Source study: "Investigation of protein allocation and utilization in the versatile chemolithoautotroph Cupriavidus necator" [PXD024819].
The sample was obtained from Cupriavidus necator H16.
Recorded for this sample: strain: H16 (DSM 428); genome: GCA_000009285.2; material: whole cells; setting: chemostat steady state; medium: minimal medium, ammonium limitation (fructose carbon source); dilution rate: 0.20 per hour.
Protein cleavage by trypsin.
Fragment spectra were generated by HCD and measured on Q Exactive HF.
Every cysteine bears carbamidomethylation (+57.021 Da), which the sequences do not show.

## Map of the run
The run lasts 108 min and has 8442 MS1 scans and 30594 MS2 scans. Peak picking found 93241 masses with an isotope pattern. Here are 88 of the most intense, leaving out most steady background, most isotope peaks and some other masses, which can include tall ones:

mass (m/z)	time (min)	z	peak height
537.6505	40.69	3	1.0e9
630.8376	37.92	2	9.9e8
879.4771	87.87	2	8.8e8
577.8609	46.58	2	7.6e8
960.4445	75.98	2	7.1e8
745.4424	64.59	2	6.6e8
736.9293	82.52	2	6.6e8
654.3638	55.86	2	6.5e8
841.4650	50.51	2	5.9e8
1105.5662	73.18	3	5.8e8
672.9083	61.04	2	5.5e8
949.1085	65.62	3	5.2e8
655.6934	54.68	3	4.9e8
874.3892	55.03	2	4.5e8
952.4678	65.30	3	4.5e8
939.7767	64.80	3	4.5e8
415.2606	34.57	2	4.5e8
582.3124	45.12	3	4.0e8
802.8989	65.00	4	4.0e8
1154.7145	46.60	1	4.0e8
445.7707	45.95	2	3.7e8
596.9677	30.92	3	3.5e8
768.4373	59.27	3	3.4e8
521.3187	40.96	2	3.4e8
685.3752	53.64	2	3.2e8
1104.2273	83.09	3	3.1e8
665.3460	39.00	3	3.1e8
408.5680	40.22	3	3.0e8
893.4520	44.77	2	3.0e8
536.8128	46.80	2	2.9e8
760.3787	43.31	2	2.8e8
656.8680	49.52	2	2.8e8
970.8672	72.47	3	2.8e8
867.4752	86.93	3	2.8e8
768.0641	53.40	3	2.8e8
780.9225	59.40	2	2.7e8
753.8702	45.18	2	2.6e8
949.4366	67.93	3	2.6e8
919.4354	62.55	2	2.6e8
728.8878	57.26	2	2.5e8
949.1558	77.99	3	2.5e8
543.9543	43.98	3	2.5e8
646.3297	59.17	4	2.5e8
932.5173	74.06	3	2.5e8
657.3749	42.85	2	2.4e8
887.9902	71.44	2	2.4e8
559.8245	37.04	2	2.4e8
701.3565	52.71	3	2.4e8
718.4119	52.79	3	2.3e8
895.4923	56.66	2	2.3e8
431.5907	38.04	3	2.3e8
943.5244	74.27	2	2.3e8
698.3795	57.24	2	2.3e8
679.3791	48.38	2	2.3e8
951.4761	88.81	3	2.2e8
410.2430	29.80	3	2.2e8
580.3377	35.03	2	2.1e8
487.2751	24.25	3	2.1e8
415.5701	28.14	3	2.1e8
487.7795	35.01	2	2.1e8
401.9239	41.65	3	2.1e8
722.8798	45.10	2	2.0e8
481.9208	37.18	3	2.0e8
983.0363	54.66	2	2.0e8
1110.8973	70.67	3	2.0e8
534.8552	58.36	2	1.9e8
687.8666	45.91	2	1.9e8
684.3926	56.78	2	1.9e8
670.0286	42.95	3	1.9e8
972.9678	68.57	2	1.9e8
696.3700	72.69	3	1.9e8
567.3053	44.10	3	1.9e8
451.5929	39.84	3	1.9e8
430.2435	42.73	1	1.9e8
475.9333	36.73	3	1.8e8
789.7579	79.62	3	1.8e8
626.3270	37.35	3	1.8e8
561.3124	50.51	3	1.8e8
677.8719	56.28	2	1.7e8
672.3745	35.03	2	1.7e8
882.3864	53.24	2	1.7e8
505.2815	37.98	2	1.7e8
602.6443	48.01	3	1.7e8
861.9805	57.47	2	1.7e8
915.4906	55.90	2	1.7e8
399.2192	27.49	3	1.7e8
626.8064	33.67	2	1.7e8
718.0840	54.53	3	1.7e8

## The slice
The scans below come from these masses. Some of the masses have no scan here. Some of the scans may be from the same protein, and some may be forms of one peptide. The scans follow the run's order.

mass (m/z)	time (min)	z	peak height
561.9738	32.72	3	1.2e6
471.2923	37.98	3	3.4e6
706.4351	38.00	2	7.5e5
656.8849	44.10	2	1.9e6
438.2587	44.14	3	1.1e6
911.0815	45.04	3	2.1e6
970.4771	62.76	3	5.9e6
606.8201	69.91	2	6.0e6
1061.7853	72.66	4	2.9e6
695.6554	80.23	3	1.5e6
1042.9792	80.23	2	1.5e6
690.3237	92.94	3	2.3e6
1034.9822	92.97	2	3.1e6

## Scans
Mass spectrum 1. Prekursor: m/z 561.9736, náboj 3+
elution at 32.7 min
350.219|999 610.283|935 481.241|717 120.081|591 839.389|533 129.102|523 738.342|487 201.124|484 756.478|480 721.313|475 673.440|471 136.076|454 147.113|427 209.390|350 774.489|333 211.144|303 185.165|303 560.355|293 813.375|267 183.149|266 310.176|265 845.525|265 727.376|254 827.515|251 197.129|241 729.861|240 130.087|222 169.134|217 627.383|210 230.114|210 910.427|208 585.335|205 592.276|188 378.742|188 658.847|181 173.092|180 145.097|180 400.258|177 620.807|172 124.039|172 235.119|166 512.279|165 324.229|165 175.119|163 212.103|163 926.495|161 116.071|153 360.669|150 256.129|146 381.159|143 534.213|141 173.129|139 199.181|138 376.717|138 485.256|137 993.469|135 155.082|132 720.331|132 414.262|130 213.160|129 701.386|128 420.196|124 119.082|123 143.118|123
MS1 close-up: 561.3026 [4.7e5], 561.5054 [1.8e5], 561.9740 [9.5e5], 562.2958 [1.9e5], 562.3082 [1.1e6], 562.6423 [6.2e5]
Peptide call: VLHPLLTATQEGNYK
Probability correct: 99%
Source protein: Serine protein kinase (prkA, Q0K3C7)
Annotation:
  147.113 y1
  310.176 y2
  481.241 y4
  610.283 y5
  738.342 y6
  839.389 y7
  420.196 y7^2
  910.427 y8
  213.160 b2
  350.219 b3
  560.355 b5
  673.440 b6
  774.489 b7
  845.525 b8
  129.102 y1-18
  130.087 y1-17
  592.276 y5-18
  720.331 y6-18
  721.313 y6-17
  360.669 y6-18^2
  993.469 y9-18
  658.847 y12-18^2
  727.376 y13-18^2
  756.478 b7-18
  378.742 b7-18^2
  827.515 b8-18
  414.262 b8-18^2
  185.165 a2
  145.097 int. TA-28
  155.082 int. TA-18
  173.092 int. TA
  183.149 int. PL-28
  211.144 int. PL
  212.103 int. TQ-18
  230.114 int. TQ
  235.119 int. HP
  324.229 int. PLL
  136.076 imm(Y)

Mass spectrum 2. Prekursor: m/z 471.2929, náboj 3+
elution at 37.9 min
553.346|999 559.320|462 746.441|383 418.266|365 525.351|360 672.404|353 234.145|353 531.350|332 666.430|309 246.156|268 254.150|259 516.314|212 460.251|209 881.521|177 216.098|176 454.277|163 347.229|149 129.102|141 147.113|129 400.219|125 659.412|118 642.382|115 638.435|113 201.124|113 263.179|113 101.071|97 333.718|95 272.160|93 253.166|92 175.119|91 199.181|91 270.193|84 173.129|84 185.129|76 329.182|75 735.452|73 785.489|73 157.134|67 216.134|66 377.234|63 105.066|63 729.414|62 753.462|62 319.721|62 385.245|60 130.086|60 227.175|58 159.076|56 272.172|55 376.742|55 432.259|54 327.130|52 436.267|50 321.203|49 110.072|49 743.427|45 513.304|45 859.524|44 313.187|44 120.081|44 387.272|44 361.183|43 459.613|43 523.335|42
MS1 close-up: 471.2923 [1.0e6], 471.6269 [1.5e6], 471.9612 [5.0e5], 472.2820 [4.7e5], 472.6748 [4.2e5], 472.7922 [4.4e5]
Peptide call: LRPSVLSQIAISK
Probability correct: 99%
Source protein: Serine protein kinase (prkA, Q0K3C7)
Annotation:
  147.113 y1
  234.145 y2
  347.229 y3
  418.266 y4
  531.350 y5
  659.412 y6
  746.441 y7
  859.524 y8
  270.193 b2
  454.277 b4
  553.346 b5
  666.430 b6
  333.718 b6^2
  753.462 b7
  377.234 b7^2
  881.521 b8
  129.102 y1-18
  130.086 y1-17
  216.134 y2-18
  201.124 y4-17^2
  642.382 y6-17
  321.203 y6-18^2
  729.414 y7-17
  253.166 b2-17
  175.119 b3-18^2
  436.267 b4-18
  735.452 b7-18
  432.259 b8-18^2
  525.351 a5
  638.435 a6
  157.134 int. IA-28
  185.129 int. IA
  216.098 int. SQ
  254.150 int. AIS-18
  272.160 int. AIS
  313.187 int. QIA
  329.182 int. LSQ
  385.245 int. IAIS
  400.219 int. SQIA
  101.071 imm(Q)

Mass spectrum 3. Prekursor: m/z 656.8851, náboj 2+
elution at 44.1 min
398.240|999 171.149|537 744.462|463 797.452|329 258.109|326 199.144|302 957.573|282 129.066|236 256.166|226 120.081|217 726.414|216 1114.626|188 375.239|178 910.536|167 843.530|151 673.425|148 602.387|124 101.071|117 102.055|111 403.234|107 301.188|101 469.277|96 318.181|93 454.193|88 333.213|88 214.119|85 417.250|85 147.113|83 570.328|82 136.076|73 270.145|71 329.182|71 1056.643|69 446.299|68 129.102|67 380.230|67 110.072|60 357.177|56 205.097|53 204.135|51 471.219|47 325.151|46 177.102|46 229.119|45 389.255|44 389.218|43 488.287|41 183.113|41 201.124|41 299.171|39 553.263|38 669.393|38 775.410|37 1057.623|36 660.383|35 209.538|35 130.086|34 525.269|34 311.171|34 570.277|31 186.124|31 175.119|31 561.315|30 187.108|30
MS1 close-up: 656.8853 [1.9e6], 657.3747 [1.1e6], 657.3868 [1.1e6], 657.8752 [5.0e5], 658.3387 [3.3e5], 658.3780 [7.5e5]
Peptide call: QILYLLGPPGGGK
Probability correct: 85%
Source protein: Serine protein kinase (prkA, Q0K3C7)
Annotation:
  147.113 y1
  204.135 y2
  318.181 y4
  398.240 y9^2
  744.462 b6
  129.102 y1-18
  130.086 y1-17
  186.124 y2-18
  187.108 y2-17
  101.071 a1
  136.076 imm(Y)
Looks chimeric with: GAEVNVAAGVLSVK (2+, m/z 657.37): b2 129.066, b3 258.109, y3 333.213, b4 357.177, y4 446.299, b5 471.219, y6 602.387, y7 673.425, y9 843.530, y10 957.573, y11 1056.643

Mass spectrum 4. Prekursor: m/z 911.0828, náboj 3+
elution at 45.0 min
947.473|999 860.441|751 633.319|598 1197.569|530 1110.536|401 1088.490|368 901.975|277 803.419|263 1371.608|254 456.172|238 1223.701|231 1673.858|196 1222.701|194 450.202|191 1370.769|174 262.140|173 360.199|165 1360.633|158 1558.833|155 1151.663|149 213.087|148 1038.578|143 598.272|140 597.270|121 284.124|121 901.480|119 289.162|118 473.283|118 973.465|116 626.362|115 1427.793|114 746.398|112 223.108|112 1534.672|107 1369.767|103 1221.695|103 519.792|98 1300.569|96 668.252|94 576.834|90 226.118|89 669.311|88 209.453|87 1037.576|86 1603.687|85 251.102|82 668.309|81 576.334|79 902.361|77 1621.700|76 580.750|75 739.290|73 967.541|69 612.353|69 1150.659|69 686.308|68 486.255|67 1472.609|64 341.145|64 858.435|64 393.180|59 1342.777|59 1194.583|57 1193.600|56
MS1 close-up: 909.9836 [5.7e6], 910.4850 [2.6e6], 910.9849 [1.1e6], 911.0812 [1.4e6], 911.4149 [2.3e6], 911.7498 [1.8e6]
Peptide call: KLEDFPQDDPDAYSYSGGLCLANR
Probability correct: 99%
Source protein: Serine protein kinase (prkA, Q0K3C7)
Annotation:
  289.162 y2
  360.199 y3
  473.283 y4
  746.398 y6
  803.419 y7
  860.441 y8
  947.473 y9
  1110.536 y10
  1197.569 y11
  1360.633 y12
  486.255 b4
  633.319 b5
  858.435 b7
  973.465 b8
  1088.490 b9
  1300.569 b11
  1371.608 b12
  686.308 b12^2
  1534.672 b13
  1621.700 b14
  1603.687 b14-18
  213.087 int. DP
  223.108 int. YS-28
  226.118 int. PQ
  251.102 int. YS
  284.124 int. PDA
  341.145 int. PQD
  456.172 int. PQDD
  668.252 int. PQDDPD

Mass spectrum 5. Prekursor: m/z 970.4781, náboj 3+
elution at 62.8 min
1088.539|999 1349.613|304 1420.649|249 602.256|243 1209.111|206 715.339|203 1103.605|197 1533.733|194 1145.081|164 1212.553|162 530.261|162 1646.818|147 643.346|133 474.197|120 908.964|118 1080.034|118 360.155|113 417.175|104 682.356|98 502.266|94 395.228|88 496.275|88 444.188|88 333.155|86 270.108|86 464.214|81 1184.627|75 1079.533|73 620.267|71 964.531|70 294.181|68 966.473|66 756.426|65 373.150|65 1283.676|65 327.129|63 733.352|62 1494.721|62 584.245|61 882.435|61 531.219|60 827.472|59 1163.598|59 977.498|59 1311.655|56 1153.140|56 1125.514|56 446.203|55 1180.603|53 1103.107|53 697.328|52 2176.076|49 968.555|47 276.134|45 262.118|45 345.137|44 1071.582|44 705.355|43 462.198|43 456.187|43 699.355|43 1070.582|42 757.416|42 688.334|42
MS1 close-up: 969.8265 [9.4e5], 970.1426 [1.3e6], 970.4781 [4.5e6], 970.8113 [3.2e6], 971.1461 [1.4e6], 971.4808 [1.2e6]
Peptide call: GTEGFGAIPFDGIILAHSNEAEWTTFK as its M+1 isotope
Probability correct: 99%
Source protein: Serine protein kinase (prkA, Q0K3C7)
Annotation:
  294.181 y2
  395.228 y3
  496.275 y4
  682.356 y5
  882.435 y7
  1125.514 y9
  1212.553 y10
  1349.613 y11
  1420.649 y12
  1533.733 y13
  1646.818 y14
  908.964 y16^2
  966.473 y17^2
  2176.076 y19
  1088.539 y19^2
  1145.081 y20^2
  1180.603 y21^2
  1209.111 y22^2
  345.137 b4
  620.267 b7
  733.352 b8
  1079.533 y19-18^2
  1080.034 y19-17^2
  270.108 b3-18
  327.129 b4-18
  474.197 b5-18
  531.219 b6-18
  602.256 b7-18
  715.339 b8-18
  705.355 a8
  262.118 int. GFG
  276.134 int. FGA
  333.155 int. GFGA
  360.155 int. PFD
  417.175 int. EWT
  530.261 int. PFDGI
  643.346 int. PFDGII

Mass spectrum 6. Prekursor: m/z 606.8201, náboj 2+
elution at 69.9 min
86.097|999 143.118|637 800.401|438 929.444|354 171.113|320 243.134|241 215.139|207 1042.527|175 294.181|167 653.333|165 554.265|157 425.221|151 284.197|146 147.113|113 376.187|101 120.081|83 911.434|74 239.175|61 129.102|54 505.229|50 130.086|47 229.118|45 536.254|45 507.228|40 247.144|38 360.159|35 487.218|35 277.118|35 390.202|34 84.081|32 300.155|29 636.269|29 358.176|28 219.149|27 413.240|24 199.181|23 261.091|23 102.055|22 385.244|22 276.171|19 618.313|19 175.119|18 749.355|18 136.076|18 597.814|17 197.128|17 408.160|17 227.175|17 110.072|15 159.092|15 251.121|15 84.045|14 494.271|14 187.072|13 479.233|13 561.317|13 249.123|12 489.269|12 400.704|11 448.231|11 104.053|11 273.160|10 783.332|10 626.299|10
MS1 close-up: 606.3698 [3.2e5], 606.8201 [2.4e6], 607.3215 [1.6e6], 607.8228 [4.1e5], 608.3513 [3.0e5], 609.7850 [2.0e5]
Peptide call: GLLEFVEMFK
Probability correct: 99%
Source protein: Serine protein kinase (prkA, Q0K3C7)
Annotation:
  147.113 y1
  294.181 y2
  425.221 y3
  554.265 y4
  653.333 y5
  800.401 y6
  400.704 y6^2
  929.444 y7
  1042.527 y8
  171.113 b2
  284.197 b3
  413.240 b4
  129.102 y1-18
  130.086 y1-17
  276.171 y2-18
  536.254 y4-18
  911.434 y7-18
  143.118 a2
  385.244 a4
  597.814 prec-18^2
  199.181 int. LL-28
  215.139 int. LE-28
  219.149 int. FV-28
  227.175 int. LL
  229.118 int. VE
  243.134 int. LE
  247.144 int. FV
  249.123 int. EF-28
  261.091 int. EM
  277.118 int. EF
  358.176 int. EFV-18
  360.159 int. VEM
  376.187 int. EFV
  390.202 int. LEF
  408.160 int. EMF
  489.269 int. LEFV
  505.229 int. EFVE
  507.228 int. FVEM
  84.045 imm(E-18)
  84.081 imm(K-17)
  86.097 imm(L/I)
  102.055 imm(E)
  104.053 imm(M)
  120.081 imm(F)

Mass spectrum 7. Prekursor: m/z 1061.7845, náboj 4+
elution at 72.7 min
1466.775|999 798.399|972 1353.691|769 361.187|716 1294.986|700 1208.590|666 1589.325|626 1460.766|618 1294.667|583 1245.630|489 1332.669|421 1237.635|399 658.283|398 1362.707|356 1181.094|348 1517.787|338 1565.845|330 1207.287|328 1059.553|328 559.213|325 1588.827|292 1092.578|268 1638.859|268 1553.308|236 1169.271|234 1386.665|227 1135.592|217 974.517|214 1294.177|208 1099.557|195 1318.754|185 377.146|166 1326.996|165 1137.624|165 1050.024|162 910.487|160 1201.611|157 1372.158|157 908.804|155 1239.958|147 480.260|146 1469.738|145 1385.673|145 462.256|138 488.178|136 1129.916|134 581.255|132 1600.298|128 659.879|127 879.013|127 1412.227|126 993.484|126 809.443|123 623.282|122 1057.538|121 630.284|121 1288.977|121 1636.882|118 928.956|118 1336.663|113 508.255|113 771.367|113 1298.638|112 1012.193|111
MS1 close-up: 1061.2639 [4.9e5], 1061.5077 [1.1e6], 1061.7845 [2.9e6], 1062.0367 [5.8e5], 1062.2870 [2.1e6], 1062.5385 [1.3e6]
Peptide call: VFNFDNTEVAANPVHLLYVLEQQIEREQFPPEQEAK as its M+2 isotope
Probability correct: 95%
Source protein: Serine protein kinase (prkA, Q0K3C7)
Annotation:
  798.399 y7
  928.956 y15^2
  993.484 y16^2
  1050.024 y17^2
  1099.557 y18^2
  1181.094 y19^2
  1237.635 y20^2
  1294.177 y21^2
  1362.707 y22^2
  908.804 y22^3
  1412.227 y23^2
  1460.766 y24^2
  1517.787 y25^2
  1012.193 y25^3
  1553.308 y26^2
  1588.827 y27^2
  1059.553 y27^3
  1092.578 y28^3
  1135.592 y29^3
  1169.271 y30^3
  1207.287 y31^3
  1245.630 y32^3
  1332.669 y34^3
  361.187 b3
  508.255 b4
  623.282 b5
  1353.691 y22-18^2
  480.260 a4
  377.146 int. NFD
  581.255 int. PPEQE
  1294.667 y21^2+i
  1589.325 y27^2+i

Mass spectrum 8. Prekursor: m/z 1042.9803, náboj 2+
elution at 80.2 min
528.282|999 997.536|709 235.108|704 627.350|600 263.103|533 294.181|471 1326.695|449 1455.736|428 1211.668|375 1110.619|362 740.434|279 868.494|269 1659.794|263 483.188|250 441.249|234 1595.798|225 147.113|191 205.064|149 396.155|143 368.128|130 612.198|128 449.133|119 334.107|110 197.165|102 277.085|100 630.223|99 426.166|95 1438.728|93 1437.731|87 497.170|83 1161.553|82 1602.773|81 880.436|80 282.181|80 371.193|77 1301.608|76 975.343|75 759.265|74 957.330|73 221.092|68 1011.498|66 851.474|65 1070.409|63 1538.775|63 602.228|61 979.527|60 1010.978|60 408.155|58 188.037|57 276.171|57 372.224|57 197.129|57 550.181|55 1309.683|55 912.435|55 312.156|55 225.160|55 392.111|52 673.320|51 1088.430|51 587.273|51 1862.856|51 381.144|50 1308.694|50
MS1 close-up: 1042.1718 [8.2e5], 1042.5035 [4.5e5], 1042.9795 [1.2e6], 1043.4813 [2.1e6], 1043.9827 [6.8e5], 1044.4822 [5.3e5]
Peptide call: DFYGM[Oxidation]EDTIEQIVSFFK
Probability correct: 99%
Source protein: Serine protein kinase (prkA, Q0K3C7)
Annotation:
  147.113 y1
  294.181 y2
  441.249 y3
  528.282 y4
  627.350 y5
  740.434 y6
  868.494 y7
  997.536 y8
  1110.619 y9
  1211.668 y10
  1326.695 y11
  1455.736 y12
  1602.773 y13
  1659.794 y14
  263.103 b2
  426.166 b3
  483.188 b4
  630.223 b5
  759.265 b6
  975.343 b8
  1088.430 b9
  276.171 y2-18
  851.474 y7-17
  979.527 y8-18
  1308.694 y11-18
  1437.731 y12-18
  1538.775 y13-64
  1595.798 y14-64
  408.155 b3-18
  957.330 b8-18
  1070.409 b9-18
  235.108 a2
  602.228 a5
  1010.978 prec-64^2
  205.064 int. GM[Oxidation]
  221.092 int. YG
  277.085 int. M[Oxidation]E
  334.107 int. GM[Oxidation]E
  368.128 int. YGM[Oxidation]
  371.193 int. IEQ
  392.111 int. M[Oxidation]ED
  449.133 int. GM[Oxidation]ED
  497.170 int. YGM[Oxidation]E
  1438.728 y12-18+i

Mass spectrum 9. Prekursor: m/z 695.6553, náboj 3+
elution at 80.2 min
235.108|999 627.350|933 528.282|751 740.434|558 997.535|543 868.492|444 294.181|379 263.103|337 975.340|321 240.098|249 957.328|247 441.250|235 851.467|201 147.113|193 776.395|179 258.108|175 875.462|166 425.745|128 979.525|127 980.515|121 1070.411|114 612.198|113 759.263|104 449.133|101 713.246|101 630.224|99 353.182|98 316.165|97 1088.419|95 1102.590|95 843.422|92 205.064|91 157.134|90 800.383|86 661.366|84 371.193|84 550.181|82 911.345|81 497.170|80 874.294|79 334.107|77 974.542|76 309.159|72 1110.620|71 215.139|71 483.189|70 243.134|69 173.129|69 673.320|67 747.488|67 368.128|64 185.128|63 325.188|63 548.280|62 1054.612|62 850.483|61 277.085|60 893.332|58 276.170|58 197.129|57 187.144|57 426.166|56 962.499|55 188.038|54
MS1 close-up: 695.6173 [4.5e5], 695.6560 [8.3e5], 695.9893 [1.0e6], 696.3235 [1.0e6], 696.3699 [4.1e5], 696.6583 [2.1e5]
The same neutral mass as scan 8, at another charge and at about the same time. The peaks in common include that scan's y2, y3, y4, y5, y6, y7, y8 and y9.
Peptide call: DFYGM[Oxidation]EDTIEQIVSFFK
Probability correct: 99%
Source protein: Serine protein kinase (prkA, Q0K3C7)
Annotation:
  147.113 y1
  294.181 y2
  441.250 y3
  528.282 y4
  627.350 y5
  740.434 y6
  868.492 y7
  997.535 y8
  1110.620 y9
  263.103 b2
  426.166 b3
  483.189 b4
  630.224 b5
  759.263 b6
  874.294 b7
  975.340 b8
  1088.419 b9
  276.170 y2-18
  850.483 y7-18
  851.467 y7-17
  425.745 y7-18^2
  979.525 y8-18
  980.515 y8-17
  911.345 b8-64
  957.328 b8-18
  1070.411 b9-18
  235.108 a2
  187.144 int. TI-28
  197.129 int. TI-18
  205.064 int. GM[Oxidation]
  215.139 int. TI
  240.098 int. EQ-18
  243.134 int. IE
  258.108 int. EQ
  277.085 int. M[Oxidation]E
  334.107 int. GM[Oxidation]E
  353.182 int. IEQ-18
  368.128 int. YGM[Oxidation]
  371.193 int. IEQ
  449.133 int. GM[Oxidation]ED
  497.170 int. YGM[Oxidation]E

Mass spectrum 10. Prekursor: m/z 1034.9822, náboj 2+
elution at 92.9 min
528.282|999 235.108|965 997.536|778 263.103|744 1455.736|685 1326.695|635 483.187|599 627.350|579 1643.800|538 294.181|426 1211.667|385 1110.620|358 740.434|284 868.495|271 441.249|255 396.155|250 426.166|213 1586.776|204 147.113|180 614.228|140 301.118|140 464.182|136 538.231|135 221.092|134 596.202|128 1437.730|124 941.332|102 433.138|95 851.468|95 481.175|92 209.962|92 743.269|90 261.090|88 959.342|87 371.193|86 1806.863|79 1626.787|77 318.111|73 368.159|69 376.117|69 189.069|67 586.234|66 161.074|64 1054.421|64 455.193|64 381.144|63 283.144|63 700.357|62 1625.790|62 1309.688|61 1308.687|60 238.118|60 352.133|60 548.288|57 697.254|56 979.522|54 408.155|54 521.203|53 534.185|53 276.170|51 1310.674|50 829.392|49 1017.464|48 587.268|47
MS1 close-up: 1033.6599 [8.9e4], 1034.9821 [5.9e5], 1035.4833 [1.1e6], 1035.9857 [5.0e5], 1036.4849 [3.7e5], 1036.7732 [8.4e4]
Relative to scan 9, this peptide measures about 15.99 Da lighter. Recurring here: scan 9's y2, y3, y4, y5, y6, y7, y8 and y9. Shifted by that mass: scan 9's b5 to 614.228, b6 to 743.269, b8 to 959.342.
Peptide call: DFYGMEDTIEQIVSFFK
Probability correct: 99%
Source protein: Serine protein kinase (prkA, Q0K3C7)
Annotation:
  147.113 y1
  294.181 y2
  441.249 y3
  528.282 y4
  627.350 y5
  740.434 y6
  868.495 y7
  997.536 y8
  1110.620 y9
  1211.667 y10
  1326.695 y11
  1455.736 y12
  1586.776 y13
  1643.800 y14
  1806.863 y15
  263.103 b2
  426.166 b3
  483.187 b4
  614.228 b5
  743.269 b6
  959.342 b8
  276.170 y2-18
  851.468 y7-17
  979.522 y8-18
  1308.687 y11-18
  1437.730 y12-18
  1625.790 y14-18
  408.155 b3-18
  941.332 b8-18
  1054.421 b9-18
  235.108 a2
  455.193 a4
  586.234 a5
  161.074 int. GM-28
  189.069 int. GM
  221.092 int. YG
  261.090 int. ME
  318.111 int. GME
  352.133 int. YGM
  368.159 int. FYG
  371.193 int. IEQ
  376.117 int. MED
  433.138 int. GMED
  481.175 int. YGME
  1309.688 y11-18+i
  1626.787 y14-18+i

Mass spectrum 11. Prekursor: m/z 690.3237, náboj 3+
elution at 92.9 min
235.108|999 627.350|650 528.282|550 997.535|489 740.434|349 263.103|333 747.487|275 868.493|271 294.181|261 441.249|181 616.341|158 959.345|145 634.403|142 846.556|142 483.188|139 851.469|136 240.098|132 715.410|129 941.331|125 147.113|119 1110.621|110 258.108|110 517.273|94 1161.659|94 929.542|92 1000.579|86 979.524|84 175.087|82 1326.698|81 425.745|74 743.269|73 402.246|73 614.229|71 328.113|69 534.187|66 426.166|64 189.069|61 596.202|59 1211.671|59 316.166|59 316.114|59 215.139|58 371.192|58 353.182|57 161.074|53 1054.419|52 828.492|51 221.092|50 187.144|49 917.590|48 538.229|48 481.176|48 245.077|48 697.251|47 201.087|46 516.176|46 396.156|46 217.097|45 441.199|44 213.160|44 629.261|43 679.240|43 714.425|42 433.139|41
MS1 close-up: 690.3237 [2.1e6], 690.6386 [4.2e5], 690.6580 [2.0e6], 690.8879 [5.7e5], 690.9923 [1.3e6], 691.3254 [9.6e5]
Same neutral mass as scan 10, at another charge and at about the same time. Recurring here: that scan's y4, y5, y6, y7, y8, y9, y10 and y11.
Peptide call: DFYGMEDTIEQIVSFFK
Probability correct: 99%
Source protein: Serine protein kinase (prkA, Q0K3C7)
Annotation:
  147.113 y1
  294.181 y2
  441.249 y3
  528.282 y4
  627.350 y5
  740.434 y6
  868.493 y7
  997.535 y8
  1110.621 y9
  1211.671 y10
  1326.698 y11
  263.103 b2
  426.166 b3
  483.188 b4
  614.229 b5
  743.269 b6
  959.345 b8
  851.469 y7-17
  425.745 y7-18^2
  979.524 y8-18
  941.331 b8-18
  1054.419 b9-18
  235.108 a2
  161.074 int. GM-28
  187.144 int. TI-28
  189.069 int. GM
  213.160 int. IV
  215.139 int. TI
  221.092 int. YG
  240.098 int. EQ-18
  245.077 int. ED
  258.108 int. EQ
  353.182 int. IEQ-18
  371.192 int. IEQ
  433.139 int. GMED
  481.176 int. YGME

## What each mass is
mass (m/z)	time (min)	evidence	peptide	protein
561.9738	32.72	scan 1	VLHPLLTATQEGNYK	prkA
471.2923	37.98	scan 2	LRPSVLSQIAISK	prkA
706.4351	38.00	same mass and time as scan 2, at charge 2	LRPSVLSQIAISK	prkA
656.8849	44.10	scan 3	QILYLLGPPGGGK	prkA
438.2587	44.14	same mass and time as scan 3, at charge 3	QILYLLGPPGGGK	prkA
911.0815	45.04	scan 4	KLEDFPQDDPDAYSYSGGLCLANR	prkA
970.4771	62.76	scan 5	GTEGFGAIPFDGIILAHSNEAEWTTFK as its M+1 isotope	prkA
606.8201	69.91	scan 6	GLLEFVEMFK	prkA
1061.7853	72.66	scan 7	VFNFDNTEVAANPVHLLYVLEQQIEREQFPPEQEAK as its M+2 isotope	prkA
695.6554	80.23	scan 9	DFYGM[Oxidation]EDTIEQIVSFFK	prkA
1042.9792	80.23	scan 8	DFYGM[Oxidation]EDTIEQIVSFFK	prkA
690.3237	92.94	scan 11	DFYGMEDTIEQIVSFFK	prkA
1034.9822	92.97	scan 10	DFYGMEDTIEQIVSFFK	prkA

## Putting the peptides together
- Scans 1, 2, 3, 4, 5, 6, 7, 8, 9, 10 and 11: 8 peptides of Serine protein kinase (prkA, Q0K3C7). These scans cover residues 77-93, 104-116, 195-207, 229-262, 267-308 and 427-462 of its 640 residues.